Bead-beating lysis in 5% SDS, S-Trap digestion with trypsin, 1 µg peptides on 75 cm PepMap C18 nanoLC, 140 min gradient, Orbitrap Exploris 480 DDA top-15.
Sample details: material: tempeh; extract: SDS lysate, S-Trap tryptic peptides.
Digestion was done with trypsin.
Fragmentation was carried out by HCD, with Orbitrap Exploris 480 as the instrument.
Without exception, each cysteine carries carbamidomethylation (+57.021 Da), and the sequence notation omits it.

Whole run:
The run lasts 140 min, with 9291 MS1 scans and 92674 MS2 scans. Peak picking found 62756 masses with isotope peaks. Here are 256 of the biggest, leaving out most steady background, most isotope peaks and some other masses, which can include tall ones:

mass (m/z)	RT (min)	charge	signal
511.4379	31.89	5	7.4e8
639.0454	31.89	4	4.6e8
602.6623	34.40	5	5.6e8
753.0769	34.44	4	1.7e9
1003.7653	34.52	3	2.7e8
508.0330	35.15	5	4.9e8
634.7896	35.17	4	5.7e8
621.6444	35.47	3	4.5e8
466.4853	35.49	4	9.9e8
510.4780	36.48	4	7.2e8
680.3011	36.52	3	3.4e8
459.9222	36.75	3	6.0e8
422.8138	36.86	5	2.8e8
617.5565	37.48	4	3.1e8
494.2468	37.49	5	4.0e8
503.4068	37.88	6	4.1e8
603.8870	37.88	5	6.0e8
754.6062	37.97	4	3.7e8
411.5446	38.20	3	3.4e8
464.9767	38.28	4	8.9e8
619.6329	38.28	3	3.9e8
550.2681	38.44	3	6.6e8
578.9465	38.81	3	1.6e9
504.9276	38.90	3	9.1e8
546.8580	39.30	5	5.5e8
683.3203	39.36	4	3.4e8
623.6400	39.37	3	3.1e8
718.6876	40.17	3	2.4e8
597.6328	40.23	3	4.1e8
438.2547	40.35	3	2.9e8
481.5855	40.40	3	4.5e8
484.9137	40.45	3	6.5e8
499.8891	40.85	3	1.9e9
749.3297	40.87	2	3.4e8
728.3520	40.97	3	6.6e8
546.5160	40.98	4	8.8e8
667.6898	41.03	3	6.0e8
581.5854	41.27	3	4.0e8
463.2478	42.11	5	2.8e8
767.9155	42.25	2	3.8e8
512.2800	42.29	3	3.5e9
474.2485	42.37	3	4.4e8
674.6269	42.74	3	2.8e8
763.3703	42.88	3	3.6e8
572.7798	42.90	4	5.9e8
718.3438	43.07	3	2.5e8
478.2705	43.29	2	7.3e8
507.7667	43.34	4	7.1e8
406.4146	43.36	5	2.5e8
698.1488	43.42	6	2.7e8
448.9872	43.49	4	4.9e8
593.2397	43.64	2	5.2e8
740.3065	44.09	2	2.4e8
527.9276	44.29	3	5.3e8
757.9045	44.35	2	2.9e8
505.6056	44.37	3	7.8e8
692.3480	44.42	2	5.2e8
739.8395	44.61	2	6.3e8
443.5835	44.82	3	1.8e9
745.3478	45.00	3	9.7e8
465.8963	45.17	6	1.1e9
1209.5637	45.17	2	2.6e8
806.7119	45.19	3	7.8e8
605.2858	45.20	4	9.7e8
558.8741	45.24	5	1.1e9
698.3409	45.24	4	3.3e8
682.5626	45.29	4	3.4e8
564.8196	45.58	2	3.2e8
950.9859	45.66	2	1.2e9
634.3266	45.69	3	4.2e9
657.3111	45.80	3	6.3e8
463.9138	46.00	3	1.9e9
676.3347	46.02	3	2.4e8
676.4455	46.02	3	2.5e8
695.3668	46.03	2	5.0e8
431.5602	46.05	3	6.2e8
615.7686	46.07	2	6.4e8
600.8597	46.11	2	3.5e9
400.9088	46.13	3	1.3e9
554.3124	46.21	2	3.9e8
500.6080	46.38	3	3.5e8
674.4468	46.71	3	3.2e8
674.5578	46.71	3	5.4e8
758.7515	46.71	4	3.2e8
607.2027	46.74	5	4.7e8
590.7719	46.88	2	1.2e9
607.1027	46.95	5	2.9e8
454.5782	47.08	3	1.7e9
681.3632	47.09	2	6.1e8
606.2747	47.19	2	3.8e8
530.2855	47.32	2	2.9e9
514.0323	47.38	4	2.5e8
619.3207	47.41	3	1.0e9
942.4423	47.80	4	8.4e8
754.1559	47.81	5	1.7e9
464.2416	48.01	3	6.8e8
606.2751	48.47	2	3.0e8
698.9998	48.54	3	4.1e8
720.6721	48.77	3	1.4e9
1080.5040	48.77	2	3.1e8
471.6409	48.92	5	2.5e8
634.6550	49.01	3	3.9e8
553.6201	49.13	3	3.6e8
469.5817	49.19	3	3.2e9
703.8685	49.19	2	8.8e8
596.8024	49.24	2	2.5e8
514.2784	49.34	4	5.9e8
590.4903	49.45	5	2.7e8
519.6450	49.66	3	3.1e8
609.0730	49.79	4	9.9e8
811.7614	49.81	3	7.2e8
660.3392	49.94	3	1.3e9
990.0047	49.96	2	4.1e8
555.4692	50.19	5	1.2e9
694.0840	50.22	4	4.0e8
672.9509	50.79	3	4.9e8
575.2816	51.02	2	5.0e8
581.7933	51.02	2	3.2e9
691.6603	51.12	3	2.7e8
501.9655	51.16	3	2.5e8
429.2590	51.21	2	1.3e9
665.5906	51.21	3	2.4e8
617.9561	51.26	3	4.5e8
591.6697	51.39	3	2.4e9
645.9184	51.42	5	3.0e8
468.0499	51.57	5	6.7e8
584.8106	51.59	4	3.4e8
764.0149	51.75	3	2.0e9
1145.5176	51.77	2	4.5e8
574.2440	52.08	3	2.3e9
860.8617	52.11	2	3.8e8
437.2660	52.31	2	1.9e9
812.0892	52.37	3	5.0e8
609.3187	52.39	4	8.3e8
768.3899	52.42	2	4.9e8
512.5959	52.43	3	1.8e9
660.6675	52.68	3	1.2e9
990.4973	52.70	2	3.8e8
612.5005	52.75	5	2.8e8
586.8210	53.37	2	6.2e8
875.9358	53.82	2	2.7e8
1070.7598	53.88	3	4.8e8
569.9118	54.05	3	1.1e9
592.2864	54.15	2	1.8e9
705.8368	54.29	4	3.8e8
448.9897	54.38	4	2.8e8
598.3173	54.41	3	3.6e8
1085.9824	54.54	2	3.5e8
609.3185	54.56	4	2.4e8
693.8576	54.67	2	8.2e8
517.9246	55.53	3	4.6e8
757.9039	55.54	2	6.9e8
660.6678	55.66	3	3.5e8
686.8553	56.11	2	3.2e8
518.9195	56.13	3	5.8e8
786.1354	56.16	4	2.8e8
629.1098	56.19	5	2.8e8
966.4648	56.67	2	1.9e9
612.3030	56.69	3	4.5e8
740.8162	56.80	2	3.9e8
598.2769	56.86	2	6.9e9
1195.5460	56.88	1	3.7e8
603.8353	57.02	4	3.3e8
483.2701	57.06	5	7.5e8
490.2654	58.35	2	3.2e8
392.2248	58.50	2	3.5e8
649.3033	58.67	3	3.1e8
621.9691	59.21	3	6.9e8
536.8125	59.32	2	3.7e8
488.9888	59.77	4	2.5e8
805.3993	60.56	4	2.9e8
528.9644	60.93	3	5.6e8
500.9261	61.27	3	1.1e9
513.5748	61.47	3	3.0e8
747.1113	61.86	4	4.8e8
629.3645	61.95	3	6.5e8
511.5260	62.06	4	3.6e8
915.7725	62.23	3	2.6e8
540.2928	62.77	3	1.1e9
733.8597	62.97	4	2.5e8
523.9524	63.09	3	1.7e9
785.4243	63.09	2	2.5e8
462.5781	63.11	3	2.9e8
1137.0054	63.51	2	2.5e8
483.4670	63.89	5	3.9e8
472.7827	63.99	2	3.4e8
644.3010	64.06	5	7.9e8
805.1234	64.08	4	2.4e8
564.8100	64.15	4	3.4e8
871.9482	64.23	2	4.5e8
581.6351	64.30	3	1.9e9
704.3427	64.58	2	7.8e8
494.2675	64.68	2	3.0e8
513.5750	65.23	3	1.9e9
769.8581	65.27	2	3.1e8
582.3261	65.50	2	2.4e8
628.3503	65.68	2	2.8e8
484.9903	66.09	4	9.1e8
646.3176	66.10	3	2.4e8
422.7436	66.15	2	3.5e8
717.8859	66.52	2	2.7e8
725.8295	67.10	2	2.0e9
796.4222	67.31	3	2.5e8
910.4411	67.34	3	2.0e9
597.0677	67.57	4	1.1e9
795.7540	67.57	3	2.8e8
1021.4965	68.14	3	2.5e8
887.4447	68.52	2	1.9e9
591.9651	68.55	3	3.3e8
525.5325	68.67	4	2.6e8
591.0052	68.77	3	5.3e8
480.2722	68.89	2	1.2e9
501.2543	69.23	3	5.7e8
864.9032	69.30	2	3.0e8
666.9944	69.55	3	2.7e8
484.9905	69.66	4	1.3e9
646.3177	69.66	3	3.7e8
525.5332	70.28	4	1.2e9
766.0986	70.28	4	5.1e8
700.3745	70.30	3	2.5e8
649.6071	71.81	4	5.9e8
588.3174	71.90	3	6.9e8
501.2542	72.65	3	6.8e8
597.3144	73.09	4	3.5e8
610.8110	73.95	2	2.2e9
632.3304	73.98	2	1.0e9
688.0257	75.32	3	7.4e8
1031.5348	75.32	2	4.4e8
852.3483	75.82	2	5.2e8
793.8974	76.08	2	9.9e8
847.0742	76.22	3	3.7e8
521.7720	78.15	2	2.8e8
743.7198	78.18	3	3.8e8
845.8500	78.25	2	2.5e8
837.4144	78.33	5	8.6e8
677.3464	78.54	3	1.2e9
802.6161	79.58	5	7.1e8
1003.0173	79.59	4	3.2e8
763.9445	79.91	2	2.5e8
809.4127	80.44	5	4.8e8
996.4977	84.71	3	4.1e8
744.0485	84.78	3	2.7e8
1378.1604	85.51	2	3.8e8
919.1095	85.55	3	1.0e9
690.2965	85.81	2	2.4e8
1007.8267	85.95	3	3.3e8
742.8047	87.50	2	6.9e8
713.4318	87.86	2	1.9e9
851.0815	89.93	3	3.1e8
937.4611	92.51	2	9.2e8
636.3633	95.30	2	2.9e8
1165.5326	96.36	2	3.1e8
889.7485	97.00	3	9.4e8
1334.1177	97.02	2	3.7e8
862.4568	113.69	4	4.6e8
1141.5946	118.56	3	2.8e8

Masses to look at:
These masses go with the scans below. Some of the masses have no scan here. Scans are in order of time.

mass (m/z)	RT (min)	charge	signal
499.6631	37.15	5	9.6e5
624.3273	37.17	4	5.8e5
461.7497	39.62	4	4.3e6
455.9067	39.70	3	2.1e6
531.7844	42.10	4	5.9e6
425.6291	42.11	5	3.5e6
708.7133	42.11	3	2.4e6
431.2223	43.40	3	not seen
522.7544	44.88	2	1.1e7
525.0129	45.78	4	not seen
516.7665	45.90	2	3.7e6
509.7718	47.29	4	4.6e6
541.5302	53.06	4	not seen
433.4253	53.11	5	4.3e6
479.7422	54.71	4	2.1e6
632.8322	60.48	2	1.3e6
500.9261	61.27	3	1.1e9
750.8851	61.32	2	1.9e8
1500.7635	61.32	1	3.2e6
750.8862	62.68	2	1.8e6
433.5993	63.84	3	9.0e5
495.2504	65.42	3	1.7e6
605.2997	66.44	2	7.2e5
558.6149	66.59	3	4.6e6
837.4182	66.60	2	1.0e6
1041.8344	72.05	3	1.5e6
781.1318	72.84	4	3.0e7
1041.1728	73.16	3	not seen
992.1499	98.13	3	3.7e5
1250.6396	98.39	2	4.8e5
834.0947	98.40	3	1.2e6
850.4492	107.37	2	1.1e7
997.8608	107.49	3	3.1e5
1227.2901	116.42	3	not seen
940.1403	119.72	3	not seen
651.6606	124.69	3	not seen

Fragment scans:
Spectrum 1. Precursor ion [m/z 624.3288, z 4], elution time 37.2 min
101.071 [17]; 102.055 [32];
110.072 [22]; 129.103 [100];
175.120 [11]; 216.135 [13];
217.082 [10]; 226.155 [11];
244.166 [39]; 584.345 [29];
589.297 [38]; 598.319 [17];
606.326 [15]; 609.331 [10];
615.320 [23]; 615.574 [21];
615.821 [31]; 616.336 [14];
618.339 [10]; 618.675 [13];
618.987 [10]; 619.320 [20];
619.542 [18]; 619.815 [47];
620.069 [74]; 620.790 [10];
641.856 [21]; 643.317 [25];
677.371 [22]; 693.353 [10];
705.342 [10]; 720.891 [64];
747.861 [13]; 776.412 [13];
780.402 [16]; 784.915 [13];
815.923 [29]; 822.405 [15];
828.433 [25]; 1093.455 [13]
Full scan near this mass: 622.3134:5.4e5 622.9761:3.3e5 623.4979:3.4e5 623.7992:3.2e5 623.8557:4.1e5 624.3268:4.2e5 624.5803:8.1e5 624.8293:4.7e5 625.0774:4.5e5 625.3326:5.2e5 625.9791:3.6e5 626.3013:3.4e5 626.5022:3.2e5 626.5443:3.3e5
Possible peptides:
1. QTKPPASESQSADGPVDKDAIKPK, probability 90%
Explained peaks: [(129.103, "y1-H2O"), (620.069, "precursor-NH3++++"), (720.891, "y14++"), (619.815, "precursor-H2O++++"), (244.166, "y2"), (102.055, "immonium E"), (584.345, "y11++"), (828.433, "y16++"), (677.371, "y13++"), (641.856, "y12++"), (101.071, "a1"), (606.326, "b6-NH3"), (822.405, "b8-NH3"), (784.915, "y15++"), (776.412, "y15-NH3++"), (226.155, "y2-H2O"), (217.082, "internal SE"), (693.353, "b7-NH3")]

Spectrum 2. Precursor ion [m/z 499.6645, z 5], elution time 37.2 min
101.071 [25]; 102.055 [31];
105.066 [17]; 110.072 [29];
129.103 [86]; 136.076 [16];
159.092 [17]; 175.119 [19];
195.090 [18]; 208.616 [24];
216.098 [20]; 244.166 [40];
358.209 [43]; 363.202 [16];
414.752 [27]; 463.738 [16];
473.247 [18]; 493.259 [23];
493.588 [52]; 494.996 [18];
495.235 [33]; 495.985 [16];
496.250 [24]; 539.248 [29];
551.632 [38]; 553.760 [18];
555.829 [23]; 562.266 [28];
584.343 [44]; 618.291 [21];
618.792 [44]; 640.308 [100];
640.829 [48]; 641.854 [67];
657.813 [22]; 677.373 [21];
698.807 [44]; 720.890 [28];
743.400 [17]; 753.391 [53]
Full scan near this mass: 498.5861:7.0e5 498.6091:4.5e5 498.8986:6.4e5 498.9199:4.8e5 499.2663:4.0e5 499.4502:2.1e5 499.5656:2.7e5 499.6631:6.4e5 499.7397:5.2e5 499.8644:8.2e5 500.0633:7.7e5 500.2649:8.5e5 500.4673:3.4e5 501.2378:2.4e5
Same neutral mass as scan 1, at another charge and at about the same time. Recurring here: that scan's y2, y11++, y12++, y13++ and y14++.
Possible peptides:
1. QTKPPASESQSADGPVDKDAIKPK, probability 90%
Explained peaks: [(129.103, "y1-H2O"), (641.854, "y12++"), (584.343, "y11++"), (358.209, "b3"), (244.166, "y2"), (102.055, "immonium E"), (720.890, "y14++"), (101.071, "a1"), (555.829, "y10++"), (677.373, "y13++"), (463.738, "b9++")]

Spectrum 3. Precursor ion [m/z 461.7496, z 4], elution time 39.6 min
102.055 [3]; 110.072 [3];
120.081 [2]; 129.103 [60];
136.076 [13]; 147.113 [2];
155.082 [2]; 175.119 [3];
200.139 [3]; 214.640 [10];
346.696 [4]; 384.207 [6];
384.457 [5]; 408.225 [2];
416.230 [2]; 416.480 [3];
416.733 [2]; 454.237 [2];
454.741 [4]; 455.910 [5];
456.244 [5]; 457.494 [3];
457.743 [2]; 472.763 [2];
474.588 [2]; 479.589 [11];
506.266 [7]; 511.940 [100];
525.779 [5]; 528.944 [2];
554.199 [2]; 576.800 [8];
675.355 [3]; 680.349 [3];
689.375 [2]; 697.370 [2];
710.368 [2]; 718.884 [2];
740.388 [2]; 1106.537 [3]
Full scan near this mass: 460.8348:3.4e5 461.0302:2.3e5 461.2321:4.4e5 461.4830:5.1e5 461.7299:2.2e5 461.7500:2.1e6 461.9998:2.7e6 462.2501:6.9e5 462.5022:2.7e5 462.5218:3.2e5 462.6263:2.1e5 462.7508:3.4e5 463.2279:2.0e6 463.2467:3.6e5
Possible peptides:
1. [Gln->pyro-Glu]-QAKPAGRPFGGPPGDRPR, probability 99%
Explained peaks: [(511.940, "y15+++"), (479.589, "y14+++"), (214.640, "y3++"), (576.800, "y11++"), (384.207, "y15++++"), (384.457, "y15++++ M+1"), (456.244, "y13+++ M+1"), (455.910, "y13+++"), (525.779, "b11++"), (346.696, "b7++"), (454.741, "y9++"), (175.119, "y1"), (680.349, "y6-NH3"), (416.480, "y16++++ M+1"), (457.494, "precursor-NH3++++"), (675.355, "b7-NH3"), (200.139, "internal AK"), (710.368, "y14-NH3++"), (457.743, "precursor-NH3++++ M+1"), (120.081, "immonium F"), (416.733, "y16++++ M+2"), (155.082, "a2"), (416.230, "y16++++"), (697.370, "y6"), (718.884, "y14++"), (408.225, "b4")]

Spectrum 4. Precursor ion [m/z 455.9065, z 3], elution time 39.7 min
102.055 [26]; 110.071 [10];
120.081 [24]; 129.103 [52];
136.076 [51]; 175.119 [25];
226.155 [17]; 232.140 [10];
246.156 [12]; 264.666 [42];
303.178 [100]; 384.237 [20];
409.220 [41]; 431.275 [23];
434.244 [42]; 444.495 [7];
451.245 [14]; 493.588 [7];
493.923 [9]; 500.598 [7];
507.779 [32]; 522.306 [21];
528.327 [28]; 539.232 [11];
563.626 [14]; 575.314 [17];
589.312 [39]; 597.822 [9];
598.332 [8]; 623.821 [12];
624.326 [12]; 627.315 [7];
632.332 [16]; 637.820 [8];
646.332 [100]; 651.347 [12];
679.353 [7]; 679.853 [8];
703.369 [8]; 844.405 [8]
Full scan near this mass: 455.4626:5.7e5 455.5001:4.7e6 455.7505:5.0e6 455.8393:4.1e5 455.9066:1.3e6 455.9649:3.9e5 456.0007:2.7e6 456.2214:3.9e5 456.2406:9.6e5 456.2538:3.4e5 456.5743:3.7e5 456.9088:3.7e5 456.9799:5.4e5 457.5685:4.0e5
Possible peptides:
1. KQSELEEIYAR, probability 99%
Explained peaks: [(136.076, "immonium Y"), (409.220, "y3"), (102.055, "immonium E"), (175.119, "y1"), (120.081, "b2-H2O++"), (522.306, "y4"), (246.156, "y2"), (651.347, "y5"), (844.405, "b7")]

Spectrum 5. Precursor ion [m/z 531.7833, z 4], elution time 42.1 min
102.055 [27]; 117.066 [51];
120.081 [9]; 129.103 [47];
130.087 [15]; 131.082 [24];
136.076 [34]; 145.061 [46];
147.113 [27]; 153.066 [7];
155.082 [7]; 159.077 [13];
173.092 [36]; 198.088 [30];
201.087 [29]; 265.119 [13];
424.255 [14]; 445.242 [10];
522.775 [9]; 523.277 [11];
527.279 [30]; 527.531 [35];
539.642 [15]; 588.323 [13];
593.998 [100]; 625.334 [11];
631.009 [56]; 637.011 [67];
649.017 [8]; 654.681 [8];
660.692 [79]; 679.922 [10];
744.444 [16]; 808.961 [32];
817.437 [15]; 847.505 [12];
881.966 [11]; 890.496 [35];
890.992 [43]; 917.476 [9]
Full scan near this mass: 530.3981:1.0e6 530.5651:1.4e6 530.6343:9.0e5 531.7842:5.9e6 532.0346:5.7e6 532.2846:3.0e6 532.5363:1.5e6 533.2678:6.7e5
Possible peptides:
1. GSAEYEELRKNPQKAYLK, probability 90%
Explained peaks: [(593.998, "y14+++"), (660.692, "y16+++"), (637.011, "y15+++"), (117.066, "a2"), (129.103, "y1-H2O"), (145.061, "b2"), (890.992, "y14++ M+1"), (173.092, "internal AE-CO"), (527.531, "precursor-NH3++++"), (890.496, "y14++"), (136.076, "immonium Y"), (808.961, "y13++"), (198.088, "b3-H2O"), (527.279, "precursor-H2O++++"), (201.087, "internal AE"), (147.113, "y1"), (102.055, "immonium E"), (131.082, "internal SA-CO"), (744.444, "y12++"), (130.087, "y1-NH3"), (539.642, "y13+++"), (424.255, "y7++"), (159.077, "internal SA"), (847.505, "y7"), (679.922, "y11++")]

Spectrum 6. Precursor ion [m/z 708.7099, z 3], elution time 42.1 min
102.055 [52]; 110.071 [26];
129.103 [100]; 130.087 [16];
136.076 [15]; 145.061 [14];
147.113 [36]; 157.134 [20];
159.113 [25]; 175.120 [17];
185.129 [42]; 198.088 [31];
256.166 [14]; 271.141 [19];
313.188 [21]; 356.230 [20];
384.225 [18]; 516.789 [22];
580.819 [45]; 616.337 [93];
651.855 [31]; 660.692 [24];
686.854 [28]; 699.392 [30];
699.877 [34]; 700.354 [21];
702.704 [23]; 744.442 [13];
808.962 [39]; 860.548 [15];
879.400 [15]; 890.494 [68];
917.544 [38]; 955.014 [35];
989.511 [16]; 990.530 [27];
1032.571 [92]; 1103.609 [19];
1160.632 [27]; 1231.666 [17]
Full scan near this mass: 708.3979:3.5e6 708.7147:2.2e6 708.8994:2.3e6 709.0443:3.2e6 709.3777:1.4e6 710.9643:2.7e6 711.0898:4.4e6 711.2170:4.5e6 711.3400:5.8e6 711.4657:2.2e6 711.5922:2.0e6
The same neutral mass as scan 5, in a different charge state and at about the same time. Shared peaks include scan 5's b2, y1, y12++, y13++, y14++ and y16+++.
Possible peptides:
1. GSAEYEELRKNPQKAYLK, probability 90%
Explained peaks: [(129.103, "y1-H2O"), (890.494, "y14++"), (102.055, "immonium E"), (808.962, "y13++"), (147.113, "y1"), (955.014, "y15++"), (198.088, "b3-H2O"), (990.530, "y16++"), (660.692, "y16+++"), (702.704, "precursor-H2O+++"), (130.087, "y1-NH3"), (989.511, "b17++"), (136.076, "immonium Y"), (145.061, "b2"), (744.442, "y12++")]

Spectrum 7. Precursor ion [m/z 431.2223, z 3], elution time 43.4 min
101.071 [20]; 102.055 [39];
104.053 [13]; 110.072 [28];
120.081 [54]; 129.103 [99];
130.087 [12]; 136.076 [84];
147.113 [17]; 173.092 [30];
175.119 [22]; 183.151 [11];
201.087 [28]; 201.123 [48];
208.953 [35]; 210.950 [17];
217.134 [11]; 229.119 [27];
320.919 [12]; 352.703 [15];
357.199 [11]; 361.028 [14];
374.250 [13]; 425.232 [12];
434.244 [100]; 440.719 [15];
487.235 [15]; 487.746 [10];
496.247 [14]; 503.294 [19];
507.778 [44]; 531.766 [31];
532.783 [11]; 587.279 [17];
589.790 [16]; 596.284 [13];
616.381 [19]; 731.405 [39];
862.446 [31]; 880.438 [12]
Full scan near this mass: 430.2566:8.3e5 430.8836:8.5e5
Possible peptides:
1. VEAEMDLEAKR selected as M+1, probability 90%
Explained peaks: [(201.123, "a2"), (102.055, "immonium E"), (731.405, "y6"), (862.446, "y7"), (531.766, "y9++"), (229.119, "b2"), (175.119, "y1"), (616.381, "y5"), (503.294, "y4"), (587.279, "y10-H2O++"), (496.247, "y8++"), (374.250, "y3"), (104.053, "immonium M"), (596.284, "y10++"), (357.199, "y6-H2O++")]

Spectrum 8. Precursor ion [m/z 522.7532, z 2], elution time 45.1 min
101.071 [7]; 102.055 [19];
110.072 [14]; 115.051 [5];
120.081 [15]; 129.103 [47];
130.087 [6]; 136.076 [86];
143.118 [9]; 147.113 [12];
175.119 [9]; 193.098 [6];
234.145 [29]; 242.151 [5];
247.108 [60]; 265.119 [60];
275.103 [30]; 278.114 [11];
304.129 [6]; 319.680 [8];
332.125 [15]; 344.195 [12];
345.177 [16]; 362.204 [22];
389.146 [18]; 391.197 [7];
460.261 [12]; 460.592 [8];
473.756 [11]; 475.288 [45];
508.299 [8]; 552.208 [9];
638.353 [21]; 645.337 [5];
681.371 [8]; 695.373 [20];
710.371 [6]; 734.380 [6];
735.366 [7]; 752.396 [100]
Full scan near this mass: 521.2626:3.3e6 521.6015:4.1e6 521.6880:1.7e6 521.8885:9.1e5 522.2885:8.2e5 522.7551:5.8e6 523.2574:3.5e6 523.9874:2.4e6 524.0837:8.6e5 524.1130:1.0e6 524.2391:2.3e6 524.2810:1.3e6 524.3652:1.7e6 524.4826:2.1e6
Possible peptides:
1. EYGGYLQSK, probability 99%
Explained peaks: [(752.396, "y7"), (136.076, "immonium Y"), (265.119, "a2"), (129.103, "y1-H2O"), (475.288, "y4"), (275.103, "b2-H2O"), (234.145, "y2"), (362.204, "y3"), (638.353, "y5"), (695.373, "y6"), (102.055, "a1"), (389.146, "b4-H2O"), (345.177, "y3-NH3"), (332.125, "b3-H2O"), (147.113, "y1"), (344.195, "y3-H2O"), (278.114, "internal YGG"), (552.208, "b5-H2O"), (319.680, "y5++"), (101.071, "immonium Q"), (391.197, "internal GGYL"), (735.366, "y7-NH3"), (130.087, "y1-NH3"), (734.380, "y7-H2O"), (115.051, "internal GG"), (242.151, "internal LQ")]

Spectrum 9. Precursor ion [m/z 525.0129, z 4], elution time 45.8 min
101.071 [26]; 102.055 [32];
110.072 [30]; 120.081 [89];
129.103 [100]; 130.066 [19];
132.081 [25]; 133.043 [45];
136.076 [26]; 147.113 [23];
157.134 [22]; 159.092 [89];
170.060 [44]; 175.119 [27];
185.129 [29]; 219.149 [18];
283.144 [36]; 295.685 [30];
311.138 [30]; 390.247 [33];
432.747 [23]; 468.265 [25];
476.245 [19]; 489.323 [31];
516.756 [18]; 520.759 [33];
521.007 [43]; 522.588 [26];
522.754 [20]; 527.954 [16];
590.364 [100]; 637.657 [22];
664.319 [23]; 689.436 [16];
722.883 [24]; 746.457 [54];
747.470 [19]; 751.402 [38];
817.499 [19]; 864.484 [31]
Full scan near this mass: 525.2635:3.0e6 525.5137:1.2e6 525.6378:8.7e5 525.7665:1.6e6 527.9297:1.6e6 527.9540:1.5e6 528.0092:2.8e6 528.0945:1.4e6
Possible peptides:
1. WNSQHPELQCAGVTVSKR, probability 99%
Explained peaks: [(590.364, "y5"), (159.092, "immonium W"), (746.457, "y7"), (133.043, "immonium C(cam)"), (521.007, "precursor-NH3++++ M+1"), (390.247, "y3"), (520.759, "precursor-NH3++++"), (102.055, "immonium E"), (489.323, "y4"), (110.072, "immonium H"), (295.685, "y5++"), (175.119, "y1"), (101.071, "immonium Q"), (722.883, "y13++"), (637.657, "y17+++"), (817.499, "y8"), (527.954, "y14+++"), (689.436, "y6")]

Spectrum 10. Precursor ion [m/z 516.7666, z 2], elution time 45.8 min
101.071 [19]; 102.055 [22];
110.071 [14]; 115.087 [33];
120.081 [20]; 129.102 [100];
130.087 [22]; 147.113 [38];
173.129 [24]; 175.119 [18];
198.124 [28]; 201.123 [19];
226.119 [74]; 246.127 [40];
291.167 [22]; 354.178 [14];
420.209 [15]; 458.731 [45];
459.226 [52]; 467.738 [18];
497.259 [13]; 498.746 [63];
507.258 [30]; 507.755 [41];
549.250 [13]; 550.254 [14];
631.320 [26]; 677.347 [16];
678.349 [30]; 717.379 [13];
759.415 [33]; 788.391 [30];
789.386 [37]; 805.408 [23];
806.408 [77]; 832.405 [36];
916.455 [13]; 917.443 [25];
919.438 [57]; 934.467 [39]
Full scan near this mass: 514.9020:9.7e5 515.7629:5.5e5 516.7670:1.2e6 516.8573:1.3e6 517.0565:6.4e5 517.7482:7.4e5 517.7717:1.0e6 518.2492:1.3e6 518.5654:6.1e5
Possible peptides:
1. LSDNVDLEK, probability 99%
Explained peaks: [(129.102, "y1-H2O"), (919.438, "y8"), (507.755, "precursor-H2O++"), (147.113, "y1"), (832.405, "y7"), (173.129, "a2"), (130.087, "y1-NH3"), (102.055, "immonium E"), (201.123, "b2"), (717.379, "y6")]

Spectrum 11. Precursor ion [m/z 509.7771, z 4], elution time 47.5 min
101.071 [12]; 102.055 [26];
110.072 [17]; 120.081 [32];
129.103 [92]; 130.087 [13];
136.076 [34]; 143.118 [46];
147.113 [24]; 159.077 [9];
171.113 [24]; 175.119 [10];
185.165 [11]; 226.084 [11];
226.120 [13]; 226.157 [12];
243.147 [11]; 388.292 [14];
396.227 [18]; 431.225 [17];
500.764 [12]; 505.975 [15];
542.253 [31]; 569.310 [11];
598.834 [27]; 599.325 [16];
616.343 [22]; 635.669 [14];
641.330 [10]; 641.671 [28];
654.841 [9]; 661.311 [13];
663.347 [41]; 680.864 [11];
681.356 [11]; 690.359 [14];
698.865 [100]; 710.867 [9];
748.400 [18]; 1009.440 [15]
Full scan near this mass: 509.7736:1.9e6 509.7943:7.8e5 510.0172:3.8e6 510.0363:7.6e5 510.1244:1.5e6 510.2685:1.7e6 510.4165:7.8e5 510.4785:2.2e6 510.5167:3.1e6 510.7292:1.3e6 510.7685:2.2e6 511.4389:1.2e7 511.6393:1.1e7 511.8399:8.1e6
Possible peptides:
1. AVENQVAKNYYRPDLKK, probability 90%
Explained peaks: [(129.103, "y1-H2O"), (143.118, "a2"), (136.076, "immonium Y"), (542.253, "b5"), (598.834, "y9++"), (102.055, "immonium E"), (147.113, "y1"), (171.113, "b2"), (388.292, "y3"), (130.087, "y1-NH3"), (101.071, "immonium Q"), (641.330, "b6")]

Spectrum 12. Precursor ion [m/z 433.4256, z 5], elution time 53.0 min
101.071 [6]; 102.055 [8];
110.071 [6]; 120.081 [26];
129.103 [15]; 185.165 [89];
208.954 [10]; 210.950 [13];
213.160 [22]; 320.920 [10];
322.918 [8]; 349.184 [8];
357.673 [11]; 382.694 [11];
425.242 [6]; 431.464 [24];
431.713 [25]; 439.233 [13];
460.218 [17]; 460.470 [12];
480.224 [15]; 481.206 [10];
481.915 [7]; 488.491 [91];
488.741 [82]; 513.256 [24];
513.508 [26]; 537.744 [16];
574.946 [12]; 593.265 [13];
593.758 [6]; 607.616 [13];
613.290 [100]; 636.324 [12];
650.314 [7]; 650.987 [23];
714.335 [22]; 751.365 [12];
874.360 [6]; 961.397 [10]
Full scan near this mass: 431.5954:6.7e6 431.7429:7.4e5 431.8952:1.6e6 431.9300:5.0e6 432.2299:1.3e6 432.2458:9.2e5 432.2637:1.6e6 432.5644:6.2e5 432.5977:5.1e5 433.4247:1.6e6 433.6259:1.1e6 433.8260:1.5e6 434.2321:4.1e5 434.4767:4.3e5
Possible peptides:
1. LVIDGRGHLQISCPHMSSR, probability 99%
Explained peaks: [(613.290, "y16+++"), (185.165, "a2"), (650.987, "y17+++"), (714.335, "y6"), (213.160, "b2"), (537.744, "y9++"), (480.224, "y4"), (593.265, "y10-NH3++"), (574.946, "y15+++"), (357.673, "y6++"), (961.397, "y8"), (481.206, "y8++"), (349.184, "y3"), (874.360, "y7"), (101.071, "immonium Q"), (110.071, "immonium H")]

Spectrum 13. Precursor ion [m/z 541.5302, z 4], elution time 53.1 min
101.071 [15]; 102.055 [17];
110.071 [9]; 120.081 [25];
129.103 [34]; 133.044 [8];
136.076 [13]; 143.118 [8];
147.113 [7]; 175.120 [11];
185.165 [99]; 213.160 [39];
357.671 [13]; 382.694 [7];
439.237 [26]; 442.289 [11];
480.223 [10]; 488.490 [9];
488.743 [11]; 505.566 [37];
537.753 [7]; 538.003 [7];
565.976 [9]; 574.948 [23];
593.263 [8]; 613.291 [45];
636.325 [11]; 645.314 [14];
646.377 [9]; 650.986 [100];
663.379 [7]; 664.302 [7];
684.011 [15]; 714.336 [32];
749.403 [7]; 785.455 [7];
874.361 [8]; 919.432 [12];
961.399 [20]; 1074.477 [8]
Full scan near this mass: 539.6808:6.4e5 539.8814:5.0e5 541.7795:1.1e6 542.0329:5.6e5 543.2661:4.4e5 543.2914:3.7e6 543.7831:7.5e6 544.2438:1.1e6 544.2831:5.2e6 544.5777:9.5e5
Same neutral mass as scan 12, in a different charge state and at about the same time. Shared peaks include scan 12's y4, y6, y6++, y7, y8, y15+++, y16+++ and y17+++.
Possible peptides:
1. LVIDGRGHLQISCPHMSSR, probability 99%
Explained peaks: [(650.986, "y17+++"), (185.165, "a2"), (613.291, "y16+++"), (213.160, "b2"), (714.336, "y6"), (574.948, "y15+++"), (961.399, "y8"), (101.071, "immonium Q"), (684.011, "y18+++"), (357.671, "y6++"), (919.432, "y16++"), (175.120, "y1"), (488.743, "y17++++ M+1"), (480.223, "y4"), (110.071, "immonium H"), (488.490, "y17++++"), (874.361, "y7"), (1074.477, "y9"), (593.263, "y10-NH3++"), (133.044, "immonium C(cam)")]

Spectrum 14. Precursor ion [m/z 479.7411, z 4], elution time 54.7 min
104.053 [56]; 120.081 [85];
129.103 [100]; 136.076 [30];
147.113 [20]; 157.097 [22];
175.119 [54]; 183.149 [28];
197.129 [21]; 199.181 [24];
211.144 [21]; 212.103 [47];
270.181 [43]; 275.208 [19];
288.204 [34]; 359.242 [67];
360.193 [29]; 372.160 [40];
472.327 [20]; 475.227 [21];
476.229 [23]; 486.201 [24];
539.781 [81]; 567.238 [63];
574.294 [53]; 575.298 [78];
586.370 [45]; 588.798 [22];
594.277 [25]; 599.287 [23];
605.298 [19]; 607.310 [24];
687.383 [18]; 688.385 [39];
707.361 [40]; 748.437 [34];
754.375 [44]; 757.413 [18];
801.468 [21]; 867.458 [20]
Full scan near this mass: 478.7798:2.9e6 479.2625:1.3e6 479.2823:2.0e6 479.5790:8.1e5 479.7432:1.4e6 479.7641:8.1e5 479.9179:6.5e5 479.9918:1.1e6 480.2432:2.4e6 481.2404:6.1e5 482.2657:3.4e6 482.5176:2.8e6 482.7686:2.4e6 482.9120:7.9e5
Possible peptides:
1. FKGCTLMPNIGYGSDKK, probability 90%
Explained peaks: [(129.103, "y1-H2O"), (120.081, "immonium F"), (539.781, "y10++"), (104.053, "immonium M"), (754.375, "y7"), (707.361, "b6"), (136.076, "immonium Y"), (360.193, "y10+++"), (594.277, "b5"), (147.113, "y1"), (867.458, "y8"), (275.208, "y2"), (605.298, "y11++")]

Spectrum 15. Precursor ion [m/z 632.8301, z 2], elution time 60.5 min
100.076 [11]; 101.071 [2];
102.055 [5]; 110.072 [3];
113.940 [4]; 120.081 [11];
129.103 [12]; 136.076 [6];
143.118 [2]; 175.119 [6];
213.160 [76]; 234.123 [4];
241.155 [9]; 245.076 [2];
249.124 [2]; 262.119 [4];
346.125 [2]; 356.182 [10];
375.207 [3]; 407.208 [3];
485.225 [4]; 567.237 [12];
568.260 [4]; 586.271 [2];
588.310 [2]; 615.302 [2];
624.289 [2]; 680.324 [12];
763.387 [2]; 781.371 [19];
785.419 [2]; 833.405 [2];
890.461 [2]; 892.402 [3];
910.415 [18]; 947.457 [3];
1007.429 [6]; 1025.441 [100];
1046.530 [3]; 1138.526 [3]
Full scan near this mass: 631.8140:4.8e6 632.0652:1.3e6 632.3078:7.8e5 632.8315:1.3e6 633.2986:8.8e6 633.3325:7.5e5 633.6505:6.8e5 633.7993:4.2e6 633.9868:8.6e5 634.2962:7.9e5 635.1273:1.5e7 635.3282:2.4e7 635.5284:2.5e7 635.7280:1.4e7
Possible peptides:
1. NFLAGSKDNVIS, probability 65%
2. something else, probability 35%
Explained peaks: [(120.081, "immonium F"), (234.123, "a2"), (262.119, "b2"), (1046.530, "b10"), (375.207, "b3"), (947.457, "b9"), (890.461, "y9"), (833.405, "b8")]

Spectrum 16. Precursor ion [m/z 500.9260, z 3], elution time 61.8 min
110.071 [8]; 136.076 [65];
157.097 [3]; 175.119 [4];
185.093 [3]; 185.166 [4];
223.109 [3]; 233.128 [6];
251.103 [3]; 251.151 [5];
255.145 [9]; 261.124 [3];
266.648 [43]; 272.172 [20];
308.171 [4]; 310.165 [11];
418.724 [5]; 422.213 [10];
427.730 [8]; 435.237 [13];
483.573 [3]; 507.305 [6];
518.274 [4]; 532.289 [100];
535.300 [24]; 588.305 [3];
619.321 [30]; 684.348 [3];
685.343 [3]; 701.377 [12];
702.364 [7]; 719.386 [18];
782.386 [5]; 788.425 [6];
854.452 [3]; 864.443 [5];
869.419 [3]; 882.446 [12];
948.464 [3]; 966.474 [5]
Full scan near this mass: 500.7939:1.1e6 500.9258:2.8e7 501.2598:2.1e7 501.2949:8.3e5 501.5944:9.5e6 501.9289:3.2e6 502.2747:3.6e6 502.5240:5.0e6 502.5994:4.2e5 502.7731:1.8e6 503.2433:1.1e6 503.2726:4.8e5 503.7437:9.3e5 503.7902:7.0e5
Possible peptides:
1. NGLHLPSYSPYPR, probability 99%
Explained peaks: [(532.289, "y4"), (136.076, "immonium Y"), (266.648, "y4++"), (619.321, "y5"), (535.300, "b5"), (272.172, "y2"), (719.386, "b7"), (435.237, "y3"), (882.446, "b8"), (701.377, "b7-H2O"), (310.165, "y5++"), (422.213, "b4"), (255.145, "y2-NH3"), (110.071, "immonium H"), (702.364, "b7-NH3"), (233.128, "internal PY-CO"), (507.305, "a5"), (782.386, "y6"), (251.151, "internal LH"), (966.474, "y8"), (864.443, "b8-H2O"), (518.274, "b5-NH3"), (308.171, "b6-NH3++"), (175.119, "y1"), (223.109, "internal SY-CO"), (157.097, "internal PS-CO"), (261.124, "internal PY"), (869.419, "y7"), (854.452, "a8"), (251.103, "internal SY"), (685.343, "y12-NH3++"), (185.093, "internal PS"), (948.464, "y8-H2O")]

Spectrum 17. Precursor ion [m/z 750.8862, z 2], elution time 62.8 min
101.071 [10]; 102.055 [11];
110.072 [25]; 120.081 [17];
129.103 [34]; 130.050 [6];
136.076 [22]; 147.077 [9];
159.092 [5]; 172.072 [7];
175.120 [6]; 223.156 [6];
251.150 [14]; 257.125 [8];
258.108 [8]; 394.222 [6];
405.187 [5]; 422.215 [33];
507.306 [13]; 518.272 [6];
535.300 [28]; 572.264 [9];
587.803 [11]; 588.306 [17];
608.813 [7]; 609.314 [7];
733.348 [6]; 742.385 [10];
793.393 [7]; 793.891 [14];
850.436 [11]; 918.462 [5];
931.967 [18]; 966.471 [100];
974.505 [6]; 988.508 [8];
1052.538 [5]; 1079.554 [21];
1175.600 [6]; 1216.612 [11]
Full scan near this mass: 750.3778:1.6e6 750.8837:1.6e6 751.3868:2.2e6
The same neutral mass as scan 16, at another charge. The peaks in common include that scan's b4, b5, y1 and y8.
Possible peptides:
1. NGLHLPSYSPYPR, probability 90%
Explained peaks: [(966.471, "y8"), (422.215, "b4"), (535.300, "b5"), (110.072, "immonium H"), (136.076, "immonium Y"), (1079.554, "y9"), (251.150, "internal LH"), (507.306, "a5"), (1216.612, "y10"), (172.072, "b2"), (609.314, "y10++ M+1"), (608.813, "y10++"), (394.222, "a4"), (223.156, "internal LH-CO"), (175.120, "y1"), (518.272, "b5-NH3"), (405.187, "b4-NH3")]

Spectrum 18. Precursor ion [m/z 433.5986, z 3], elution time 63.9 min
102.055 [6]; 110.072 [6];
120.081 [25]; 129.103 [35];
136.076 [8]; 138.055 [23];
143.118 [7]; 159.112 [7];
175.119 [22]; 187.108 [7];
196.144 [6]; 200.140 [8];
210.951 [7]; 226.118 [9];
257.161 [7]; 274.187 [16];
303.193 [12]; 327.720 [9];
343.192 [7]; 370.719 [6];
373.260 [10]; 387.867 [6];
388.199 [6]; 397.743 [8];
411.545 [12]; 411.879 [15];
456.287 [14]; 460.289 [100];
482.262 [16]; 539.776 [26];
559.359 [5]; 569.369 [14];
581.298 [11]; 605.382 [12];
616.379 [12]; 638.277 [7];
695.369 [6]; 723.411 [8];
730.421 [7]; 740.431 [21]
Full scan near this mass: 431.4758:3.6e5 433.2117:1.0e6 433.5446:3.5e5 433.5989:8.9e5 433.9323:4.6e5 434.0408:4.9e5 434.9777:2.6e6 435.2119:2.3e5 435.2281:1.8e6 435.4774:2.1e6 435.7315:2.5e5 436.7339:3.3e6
Possible peptides:
1. KVDLLNGVSVVR, probability 99%
Explained peaks: [(460.289, "y4"), (175.119, "y1"), (740.431, "b7"), (274.187, "y2"), (456.287, "b4"), (569.369, "b5"), (616.379, "y6"), (373.260, "y3"), (723.411, "b7-NH3"), (730.421, "y7"), (159.112, "internal VS-CO"), (257.161, "y2-NH3"), (187.108, "internal VS"), (370.719, "b7++"), (559.359, "y5")]

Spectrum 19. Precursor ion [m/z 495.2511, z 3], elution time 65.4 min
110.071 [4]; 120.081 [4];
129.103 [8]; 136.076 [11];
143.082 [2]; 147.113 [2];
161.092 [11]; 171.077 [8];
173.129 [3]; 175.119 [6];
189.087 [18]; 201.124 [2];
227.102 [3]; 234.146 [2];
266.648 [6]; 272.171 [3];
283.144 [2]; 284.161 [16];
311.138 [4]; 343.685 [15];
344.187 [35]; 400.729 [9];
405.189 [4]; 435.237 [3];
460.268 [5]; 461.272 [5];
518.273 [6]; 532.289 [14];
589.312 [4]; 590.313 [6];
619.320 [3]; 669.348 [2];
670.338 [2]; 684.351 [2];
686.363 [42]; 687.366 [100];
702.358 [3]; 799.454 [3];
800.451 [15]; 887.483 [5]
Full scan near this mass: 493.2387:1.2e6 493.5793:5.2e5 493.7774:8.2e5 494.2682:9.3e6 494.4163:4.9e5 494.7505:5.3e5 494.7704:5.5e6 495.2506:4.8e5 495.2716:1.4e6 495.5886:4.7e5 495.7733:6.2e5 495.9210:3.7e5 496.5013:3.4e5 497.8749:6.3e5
Against scan 16, the neutral mass is about 17.02 Da lighter. Shared peaks include that scan's y1, y2, y3, y4, y4++ and y5. Shifted by that mass: scan 16's b4 to 405.189, b5 to 518.273, b7 to 702.358.
Possible peptides:
1. N[Ammonia-loss]GLHLPSYSPYPR, probability 70%
2. something else, probability 30%
Explained peaks: [(532.289, "y4"), (136.076, "immonium Y"), (518.273, "b5"), (175.119, "y1"), (266.648, "y4++"), (110.071, "immonium H"), (405.189, "b4"), (272.171, "y2"), (619.320, "y5"), (702.358, "b7"), (435.237, "y3"), (684.351, "b7-H2O")]

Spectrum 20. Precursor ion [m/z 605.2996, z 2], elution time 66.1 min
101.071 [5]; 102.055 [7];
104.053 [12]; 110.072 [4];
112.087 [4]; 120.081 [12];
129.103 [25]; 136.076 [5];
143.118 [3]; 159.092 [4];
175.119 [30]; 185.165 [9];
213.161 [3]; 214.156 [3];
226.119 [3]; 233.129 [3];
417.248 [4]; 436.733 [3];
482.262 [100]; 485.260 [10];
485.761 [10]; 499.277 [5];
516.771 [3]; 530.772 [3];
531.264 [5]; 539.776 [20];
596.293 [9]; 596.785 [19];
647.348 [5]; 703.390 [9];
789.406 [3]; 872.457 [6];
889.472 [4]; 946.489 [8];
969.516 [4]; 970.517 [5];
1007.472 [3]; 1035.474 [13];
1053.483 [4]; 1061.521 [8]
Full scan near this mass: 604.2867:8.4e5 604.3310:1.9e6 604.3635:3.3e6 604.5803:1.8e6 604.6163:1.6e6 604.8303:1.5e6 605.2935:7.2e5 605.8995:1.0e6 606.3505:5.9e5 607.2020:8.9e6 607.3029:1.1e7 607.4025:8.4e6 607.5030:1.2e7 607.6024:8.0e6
Possible peptides:
1. MDGWFRLER, probability 98%
Explained peaks: [(482.262, "y7++"), (175.119, "y1"), (539.776, "y8++"), (596.785, "precursor-NH3++"), (1035.474, "b8"), (120.081, "immonium F"), (104.053, "immonium M"), (703.390, "y5-NH3"), (596.293, "precursor-H2O++"), (1061.521, "y8-NH3"), (946.489, "y7-NH3"), (102.055, "immonium E"), (531.264, "y8-NH3++"), (159.092, "immonium W"), (889.472, "y6-NH3"), (417.248, "y3"), (112.087, "immonium R-NH3"), (530.772, "y8-H2O++")]

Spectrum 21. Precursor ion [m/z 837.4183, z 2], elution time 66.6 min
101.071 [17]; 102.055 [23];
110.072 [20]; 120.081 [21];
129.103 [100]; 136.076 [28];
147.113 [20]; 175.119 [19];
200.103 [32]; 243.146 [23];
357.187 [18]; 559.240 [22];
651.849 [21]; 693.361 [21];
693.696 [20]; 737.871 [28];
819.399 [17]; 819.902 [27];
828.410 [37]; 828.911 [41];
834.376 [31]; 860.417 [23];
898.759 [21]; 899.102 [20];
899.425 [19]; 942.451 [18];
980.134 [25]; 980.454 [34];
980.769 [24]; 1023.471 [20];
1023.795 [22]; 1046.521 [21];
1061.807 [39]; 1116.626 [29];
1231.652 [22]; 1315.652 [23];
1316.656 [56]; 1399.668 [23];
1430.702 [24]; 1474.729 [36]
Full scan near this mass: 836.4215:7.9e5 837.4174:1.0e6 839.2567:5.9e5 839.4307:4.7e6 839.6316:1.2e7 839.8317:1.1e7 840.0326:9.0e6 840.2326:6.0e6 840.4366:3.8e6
Possible peptides:
1. AQGDADSALDRLWQK, probability 90%
Explained peaks: [(129.103, "y1-H2O"), (828.911, "precursor-NH3++"), (828.410, "precursor-H2O++"), (1474.729, "y13"), (200.103, "b2"), (1116.626, "y9"), (737.871, "y13++"), (1399.668, "b13"), (1231.652, "y10"), (651.849, "y11++"), (147.113, "y1"), (101.071, "immonium Q")]

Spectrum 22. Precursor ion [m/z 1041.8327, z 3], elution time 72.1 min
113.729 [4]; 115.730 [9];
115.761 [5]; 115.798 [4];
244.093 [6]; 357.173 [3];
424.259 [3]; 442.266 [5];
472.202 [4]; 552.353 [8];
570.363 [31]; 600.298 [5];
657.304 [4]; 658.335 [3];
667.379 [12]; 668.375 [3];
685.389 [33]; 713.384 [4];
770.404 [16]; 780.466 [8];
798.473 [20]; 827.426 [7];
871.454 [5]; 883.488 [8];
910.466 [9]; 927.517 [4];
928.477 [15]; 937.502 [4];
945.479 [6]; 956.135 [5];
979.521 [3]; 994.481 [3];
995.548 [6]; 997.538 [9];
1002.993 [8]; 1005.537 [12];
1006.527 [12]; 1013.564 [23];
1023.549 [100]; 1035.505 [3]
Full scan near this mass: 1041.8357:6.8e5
Possible peptides:
1. AADQIAGQTFN[Deamidated]DVGRFDEEEGVVNVERR selected as M+1, probability 50%
2. AADQIAGQ[Deamidated]TFNDVGRFDEEEGVVNVERR selected as M+1, probability 5%
3. something else, probability 45%
Explained peaks for the leading candidate: [(1002.993, "y17++"), (945.479, "y16++"), (658.335, "y11++"), (1035.505, "precursor-H2O+++"), (994.481, "y17-NH3++")]

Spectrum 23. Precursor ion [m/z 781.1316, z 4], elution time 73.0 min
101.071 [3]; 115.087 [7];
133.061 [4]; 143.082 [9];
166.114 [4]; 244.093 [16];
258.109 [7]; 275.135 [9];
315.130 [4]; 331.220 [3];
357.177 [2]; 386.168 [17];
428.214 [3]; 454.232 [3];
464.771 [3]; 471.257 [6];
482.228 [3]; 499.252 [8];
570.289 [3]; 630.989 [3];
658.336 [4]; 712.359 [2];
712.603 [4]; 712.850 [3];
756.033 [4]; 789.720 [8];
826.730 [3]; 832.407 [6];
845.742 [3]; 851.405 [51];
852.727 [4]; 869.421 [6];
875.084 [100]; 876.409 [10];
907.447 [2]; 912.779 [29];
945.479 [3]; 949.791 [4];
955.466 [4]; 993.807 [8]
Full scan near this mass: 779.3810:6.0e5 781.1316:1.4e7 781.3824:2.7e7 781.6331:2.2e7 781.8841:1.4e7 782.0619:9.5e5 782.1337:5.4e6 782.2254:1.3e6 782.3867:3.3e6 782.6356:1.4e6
Possible peptides:
1. AADQIAGQTFNDVGRFDEEEGVVNVERR, probability 90%
Explained peaks: [(875.084, "y23+++"), (851.405, "y22+++"), (912.779, "y24+++"), (386.168, "b4"), (244.093, "internal DQ"), (143.082, "b2"), (499.252, "b5"), (789.720, "y20+++"), (993.807, "y26+++"), (258.109, "b3"), (115.087, "a2"), (471.257, "a5"), (832.407, "y21+++"), (756.033, "y19+++"), (955.466, "y25+++"), (315.130, "internal ADQ"), (166.114, "y2++"), (658.336, "y11++"), (464.771, "y8++"), (482.228, "b5-NH3"), (570.289, "b6"), (428.214, "internal ADQI"), (101.071, "immonium Q"), (945.479, "y16++"), (331.220, "y2"), (357.177, "internal DQI")]

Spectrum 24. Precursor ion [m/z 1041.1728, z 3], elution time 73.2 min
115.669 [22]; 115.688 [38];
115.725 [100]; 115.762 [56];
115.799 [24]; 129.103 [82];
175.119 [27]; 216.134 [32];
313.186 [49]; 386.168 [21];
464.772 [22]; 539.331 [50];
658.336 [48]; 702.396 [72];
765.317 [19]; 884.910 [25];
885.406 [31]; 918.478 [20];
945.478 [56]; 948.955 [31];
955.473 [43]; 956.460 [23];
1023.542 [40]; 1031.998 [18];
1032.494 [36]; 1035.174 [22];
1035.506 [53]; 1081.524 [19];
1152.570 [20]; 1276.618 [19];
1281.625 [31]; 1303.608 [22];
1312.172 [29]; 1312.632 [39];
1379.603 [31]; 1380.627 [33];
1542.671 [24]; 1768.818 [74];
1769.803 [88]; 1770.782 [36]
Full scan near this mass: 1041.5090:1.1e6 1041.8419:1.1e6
Same neutral mass as scan 23, at another charge and at about the same time. Shared peaks include that scan's b4, y8++, y11++, y16++ and y25+++.
Possible peptides:
1. AADQIAGQTFNDVGRFDEEEGVVNVERR, probability 60%
2. something else, probability 40%
Explained peaks: [(945.478, "y16++"), (1035.506, "precursor-NH3+++"), (658.336, "y11++"), (955.473, "y25+++"), (175.119, "y1"), (1303.608, "y23-NH3++"), (464.772, "y8++"), (1035.174, "precursor-H2O+++"), (386.168, "b4"), (1276.618, "y22++")]

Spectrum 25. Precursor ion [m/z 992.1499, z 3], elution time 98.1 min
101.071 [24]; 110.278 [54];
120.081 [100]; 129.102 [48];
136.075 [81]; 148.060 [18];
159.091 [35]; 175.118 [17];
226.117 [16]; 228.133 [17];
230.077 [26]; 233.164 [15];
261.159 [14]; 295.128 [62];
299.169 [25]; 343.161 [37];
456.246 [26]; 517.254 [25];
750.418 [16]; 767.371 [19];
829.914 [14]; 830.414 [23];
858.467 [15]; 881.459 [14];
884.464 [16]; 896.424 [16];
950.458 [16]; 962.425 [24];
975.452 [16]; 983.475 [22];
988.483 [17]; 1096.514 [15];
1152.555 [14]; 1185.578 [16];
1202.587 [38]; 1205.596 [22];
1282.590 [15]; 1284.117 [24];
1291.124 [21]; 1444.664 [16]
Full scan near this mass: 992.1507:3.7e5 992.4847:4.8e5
Possible peptides:
1. DNLIYNYKPTFGGTAGKGYDQVYLFE selected as M+1, probability 70%
2. DNLIYN[Deamidated]YKPTFGGTAGKGYDQVYLFE, probability 15%
3. something else, probability 15%
Explained peaks for the leading candidate: [(120.081, "immonium F"), (136.075, "immonium Y"), (295.128, "y2"), (343.161, "b3"), (230.077, "b2"), (456.246, "b4"), (101.071, "immonium Q"), (1205.596, "b10-NH3"), (148.060, "y1"), (896.424, "b7"), (1152.555, "b21++")]

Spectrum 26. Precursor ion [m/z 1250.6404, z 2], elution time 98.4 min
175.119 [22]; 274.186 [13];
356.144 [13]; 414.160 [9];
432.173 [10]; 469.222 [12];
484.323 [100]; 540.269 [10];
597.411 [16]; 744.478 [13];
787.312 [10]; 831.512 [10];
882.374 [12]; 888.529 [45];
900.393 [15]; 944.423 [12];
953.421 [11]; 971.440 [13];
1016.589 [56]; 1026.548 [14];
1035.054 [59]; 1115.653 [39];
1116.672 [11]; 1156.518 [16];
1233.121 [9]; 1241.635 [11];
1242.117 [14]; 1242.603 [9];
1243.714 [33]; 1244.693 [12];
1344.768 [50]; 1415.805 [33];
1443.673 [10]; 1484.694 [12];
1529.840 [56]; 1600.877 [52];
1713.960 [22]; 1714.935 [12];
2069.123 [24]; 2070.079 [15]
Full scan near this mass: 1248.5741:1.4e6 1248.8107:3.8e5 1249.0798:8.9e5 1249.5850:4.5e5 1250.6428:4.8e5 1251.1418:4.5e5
Possible peptides:
1. AGDSTPEELANATQVQGSFLPIVR, probability 99%
Explained peaks: [(484.323, "y4"), (1035.054, "y19++"), (1016.589, "y9"), (1529.840, "y14"), (1600.877, "y15"), (1344.768, "y12"), (888.529, "y8"), (1115.653, "y10"), (1243.714, "y11"), (1415.805, "y13"), (2069.123, "y19"), (175.119, "y1"), (1713.960, "y16"), (597.411, "y5"), (1156.518, "b12"), (900.393, "b9"), (1026.548, "y19-NH3++"), (1242.117, "precursor-NH3++"), (274.186, "y2"), (356.144, "internal PEE"), (744.478, "y6"), (971.440, "b10"), (1484.694, "b15"), (882.374, "b9-H2O"), (1241.635, "precursor-H2O++"), (953.421, "b10-H2O"), (831.512, "y7"), (787.312, "b8"), (432.173, "b5"), (540.269, "internal PEELA"), (414.160, "b5-H2O")]

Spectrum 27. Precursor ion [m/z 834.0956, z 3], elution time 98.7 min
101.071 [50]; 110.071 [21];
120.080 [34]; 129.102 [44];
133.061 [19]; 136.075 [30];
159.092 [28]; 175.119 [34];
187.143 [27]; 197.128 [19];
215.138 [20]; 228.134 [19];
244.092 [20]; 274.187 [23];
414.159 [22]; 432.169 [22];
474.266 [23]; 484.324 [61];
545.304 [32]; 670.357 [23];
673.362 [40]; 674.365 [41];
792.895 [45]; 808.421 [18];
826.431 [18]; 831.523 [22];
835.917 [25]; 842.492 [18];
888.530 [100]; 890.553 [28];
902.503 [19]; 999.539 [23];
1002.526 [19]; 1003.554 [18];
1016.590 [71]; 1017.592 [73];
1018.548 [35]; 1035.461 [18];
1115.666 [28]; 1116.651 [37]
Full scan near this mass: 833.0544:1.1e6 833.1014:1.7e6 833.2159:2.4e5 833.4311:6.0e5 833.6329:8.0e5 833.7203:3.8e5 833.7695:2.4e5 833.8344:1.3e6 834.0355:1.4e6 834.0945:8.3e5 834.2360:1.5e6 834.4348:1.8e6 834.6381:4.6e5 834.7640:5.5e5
The same neutral mass as scan 26, in a different charge state and at about the same time. Shared peaks include scan 26's b5, y1, y2, y4, y8, y9 and y10.
Possible peptides:
1. AGDSTPEELANATQVQGSFLPIVR, probability 90%
Explained peaks: [(888.530, "y8"), (1017.592, "y9 M+1"), (1016.590, "y9"), (484.324, "y4"), (101.071, "a2"), (175.119, "y1"), (120.080, "immonium F"), (1115.666, "y10"), (274.187, "y2"), (432.169, "b5"), (414.159, "b5-H2O"), (244.092, "b3")]

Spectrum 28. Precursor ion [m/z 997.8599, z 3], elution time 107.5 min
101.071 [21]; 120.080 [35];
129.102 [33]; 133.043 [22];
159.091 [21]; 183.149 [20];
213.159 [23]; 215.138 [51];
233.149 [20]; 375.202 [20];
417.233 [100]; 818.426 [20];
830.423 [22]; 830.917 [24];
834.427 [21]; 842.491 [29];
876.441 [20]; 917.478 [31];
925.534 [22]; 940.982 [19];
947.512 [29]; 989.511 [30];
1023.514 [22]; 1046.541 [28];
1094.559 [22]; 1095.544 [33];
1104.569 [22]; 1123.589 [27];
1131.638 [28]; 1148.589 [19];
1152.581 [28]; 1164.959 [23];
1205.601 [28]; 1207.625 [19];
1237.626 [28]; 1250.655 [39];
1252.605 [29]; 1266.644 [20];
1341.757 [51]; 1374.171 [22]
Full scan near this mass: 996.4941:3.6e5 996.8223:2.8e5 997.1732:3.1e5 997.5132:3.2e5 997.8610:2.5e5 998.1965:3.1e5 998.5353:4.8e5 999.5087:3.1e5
Possible peptides:
1. VLLGSVTNYVTANASCPITIVKDSAPSTI, probability 90%
Explained peaks: [(417.233, "y4"), (215.138, "y2-H2O"), (1341.757, "y13"), (1095.544, "y21-H2O++"), (917.478, "y9"), (947.512, "b9"), (1131.638, "y11"), (1152.581, "y22-H2O++"), (830.917, "y16++ M+1"), (213.159, "b2"), (1104.569, "y21++"), (830.423, "y16++"), (133.043, "immonium C(cam)"), (818.426, "y8"), (233.149, "y2")]

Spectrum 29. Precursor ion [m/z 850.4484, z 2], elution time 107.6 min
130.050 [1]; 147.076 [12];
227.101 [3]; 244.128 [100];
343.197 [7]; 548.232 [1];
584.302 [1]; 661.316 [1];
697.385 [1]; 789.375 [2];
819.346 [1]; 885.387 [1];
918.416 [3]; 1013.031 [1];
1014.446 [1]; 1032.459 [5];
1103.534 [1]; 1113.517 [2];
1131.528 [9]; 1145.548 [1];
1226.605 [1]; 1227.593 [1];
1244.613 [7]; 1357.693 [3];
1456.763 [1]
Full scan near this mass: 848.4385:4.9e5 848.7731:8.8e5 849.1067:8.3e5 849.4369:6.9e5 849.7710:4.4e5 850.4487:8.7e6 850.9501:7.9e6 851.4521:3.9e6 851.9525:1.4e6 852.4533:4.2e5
Possible peptides: no confident match

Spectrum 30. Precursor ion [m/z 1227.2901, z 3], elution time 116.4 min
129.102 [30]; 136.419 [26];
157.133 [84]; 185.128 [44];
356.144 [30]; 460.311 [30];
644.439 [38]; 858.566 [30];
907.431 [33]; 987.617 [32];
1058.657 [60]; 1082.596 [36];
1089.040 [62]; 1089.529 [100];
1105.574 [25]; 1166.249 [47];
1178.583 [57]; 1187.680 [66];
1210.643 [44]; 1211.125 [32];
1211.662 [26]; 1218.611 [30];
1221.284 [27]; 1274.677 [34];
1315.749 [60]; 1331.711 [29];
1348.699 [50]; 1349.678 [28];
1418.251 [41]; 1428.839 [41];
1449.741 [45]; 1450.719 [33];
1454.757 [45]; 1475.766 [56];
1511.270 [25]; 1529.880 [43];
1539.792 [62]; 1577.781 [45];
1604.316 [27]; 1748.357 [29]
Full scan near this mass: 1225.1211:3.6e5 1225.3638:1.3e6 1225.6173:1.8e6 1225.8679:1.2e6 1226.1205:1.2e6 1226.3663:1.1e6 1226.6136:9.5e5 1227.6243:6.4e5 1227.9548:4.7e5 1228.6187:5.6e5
Possible peptides:
1. AIGSGSEGADSSLQEQYNKDLTLQEAETIALSILK, probability 99%
Explained peaks: [(157.133, "a2"), (1187.680, "y11"), (1539.792, "y28++"), (1315.749, "y12"), (1058.657, "y10"), (1475.766, "y26++"), (185.128, "b2"), (1210.643, "y21++"), (1529.880, "y14"), (1428.839, "y13"), (1418.251, "y25++"), (644.439, "y6"), (1274.677, "y22++"), (987.617, "y9"), (858.566, "y8"), (129.102, "y1-H2O"), (460.311, "y4"), (1748.357, "y33++"), (1221.284, "precursor-H2O+++"), (1604.316, "y29++"), (1511.270, "y27++")]

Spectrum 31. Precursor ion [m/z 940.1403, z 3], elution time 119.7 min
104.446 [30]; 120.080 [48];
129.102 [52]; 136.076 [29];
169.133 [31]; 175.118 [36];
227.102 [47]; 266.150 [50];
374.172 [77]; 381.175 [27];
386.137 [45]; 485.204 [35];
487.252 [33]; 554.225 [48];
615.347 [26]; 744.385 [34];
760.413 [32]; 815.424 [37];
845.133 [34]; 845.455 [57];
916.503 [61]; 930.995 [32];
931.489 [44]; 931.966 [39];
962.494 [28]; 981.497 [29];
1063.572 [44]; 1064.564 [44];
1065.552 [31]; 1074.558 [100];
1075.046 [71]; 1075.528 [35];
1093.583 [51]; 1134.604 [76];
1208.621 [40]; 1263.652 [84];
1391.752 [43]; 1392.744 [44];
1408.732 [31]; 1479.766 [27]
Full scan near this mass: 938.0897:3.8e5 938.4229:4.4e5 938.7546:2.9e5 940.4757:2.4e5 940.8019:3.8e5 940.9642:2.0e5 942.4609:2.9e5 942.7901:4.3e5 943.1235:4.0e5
Possible peptides:
1. [Acetyl]-MDPVSVWGNTPLATVDPEIHDLIEK, probability 90%
Explained peaks: [(1074.558, "y19++"), (845.455, "y15++"), (129.102, "y1-H2O"), (1093.583, "y9"), (554.225, "b5-H2O"), (386.137, "b3"), (1208.621, "y10"), (485.204, "b4"), (1065.552, "y19-H2O++"), (1408.732, "y12"), (981.497, "y18++"), (1479.766, "y13")]

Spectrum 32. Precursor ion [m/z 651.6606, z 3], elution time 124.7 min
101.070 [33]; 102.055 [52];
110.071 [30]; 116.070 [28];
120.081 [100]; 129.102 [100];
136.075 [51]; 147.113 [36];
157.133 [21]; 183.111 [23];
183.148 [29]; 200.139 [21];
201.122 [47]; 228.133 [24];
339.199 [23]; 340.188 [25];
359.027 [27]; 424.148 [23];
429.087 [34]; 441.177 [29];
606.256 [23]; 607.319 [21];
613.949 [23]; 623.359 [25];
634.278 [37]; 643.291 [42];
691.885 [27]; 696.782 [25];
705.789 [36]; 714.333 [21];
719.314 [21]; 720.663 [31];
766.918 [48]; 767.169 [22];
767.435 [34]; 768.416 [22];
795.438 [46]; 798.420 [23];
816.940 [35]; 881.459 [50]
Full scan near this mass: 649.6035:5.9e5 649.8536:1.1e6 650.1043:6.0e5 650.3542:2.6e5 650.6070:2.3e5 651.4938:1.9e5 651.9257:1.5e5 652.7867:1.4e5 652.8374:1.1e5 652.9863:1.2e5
Possible peptides: not identified

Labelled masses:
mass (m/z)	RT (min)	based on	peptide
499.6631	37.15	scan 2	QTKPPASESQSADGPVDKDAIKPK
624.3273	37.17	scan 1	QTKPPASESQSADGPVDKDAIKPK
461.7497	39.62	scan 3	[Gln->pyro-Glu]-QAKPAGRPFGGPPGDRPR
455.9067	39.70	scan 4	KQSELEEIYAR
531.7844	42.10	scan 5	GSAEYEELRKNPQKAYLK
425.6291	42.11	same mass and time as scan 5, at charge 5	GSAEYEELRKNPQKAYLK
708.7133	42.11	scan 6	GSAEYEELRKNPQKAYLK
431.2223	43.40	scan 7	VEAEMDLEAKR selected as M+1
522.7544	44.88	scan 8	EYGGYLQSK
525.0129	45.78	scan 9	WNSQHPELQCAGVTVSKR
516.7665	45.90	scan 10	LSDNVDLEK
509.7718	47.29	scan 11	AVENQVAKNYYRPDLKK
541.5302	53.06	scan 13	LVIDGRGHLQISCPHMSSR
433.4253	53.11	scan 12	LVIDGRGHLQISCPHMSSR
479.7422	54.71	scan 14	FKGCTLMPNIGYGSDKK
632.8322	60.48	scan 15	NFLAGSKDNVIS (uncertain)
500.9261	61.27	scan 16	NGLHLPSYSPYPR
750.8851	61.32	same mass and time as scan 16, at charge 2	NGLHLPSYSPYPR
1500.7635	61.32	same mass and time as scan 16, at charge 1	NGLHLPSYSPYPR
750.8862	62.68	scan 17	NGLHLPSYSPYPR
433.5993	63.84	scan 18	KVDLLNGVSVVR
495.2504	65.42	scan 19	N[Ammonia-loss]GLHLPSYSPYPR (uncertain)
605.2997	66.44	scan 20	MDGWFRLER
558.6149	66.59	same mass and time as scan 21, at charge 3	AQGDADSALDRLWQK
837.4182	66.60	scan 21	AQGDADSALDRLWQK
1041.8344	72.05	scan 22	AADQIAGQTFN[Deamidated]DVGRFDEEEGVVNVERR selected as M+1 (uncertain)
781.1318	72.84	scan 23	AADQIAGQTFNDVGRFDEEEGVVNVERR
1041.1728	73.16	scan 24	AADQIAGQTFNDVGRFDEEEGVVNVERR (uncertain)
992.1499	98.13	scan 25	DNLIYNYKPTFGGTAGKGYDQVYLFE selected as M+1 (modification uncertain)
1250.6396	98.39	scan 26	AGDSTPEELANATQVQGSFLPIVR
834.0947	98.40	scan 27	AGDSTPEELANATQVQGSFLPIVR
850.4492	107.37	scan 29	not assigned
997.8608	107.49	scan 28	VLLGSVTNYVTANASCPITIVKDSAPSTI
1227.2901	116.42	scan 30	AIGSGSEGADSSLQEQYNKDLTLQEAETIALSILK
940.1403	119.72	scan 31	[Acetyl]-MDPVSVWGNTPLATVDPEIHDLIEK
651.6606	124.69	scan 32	not assigned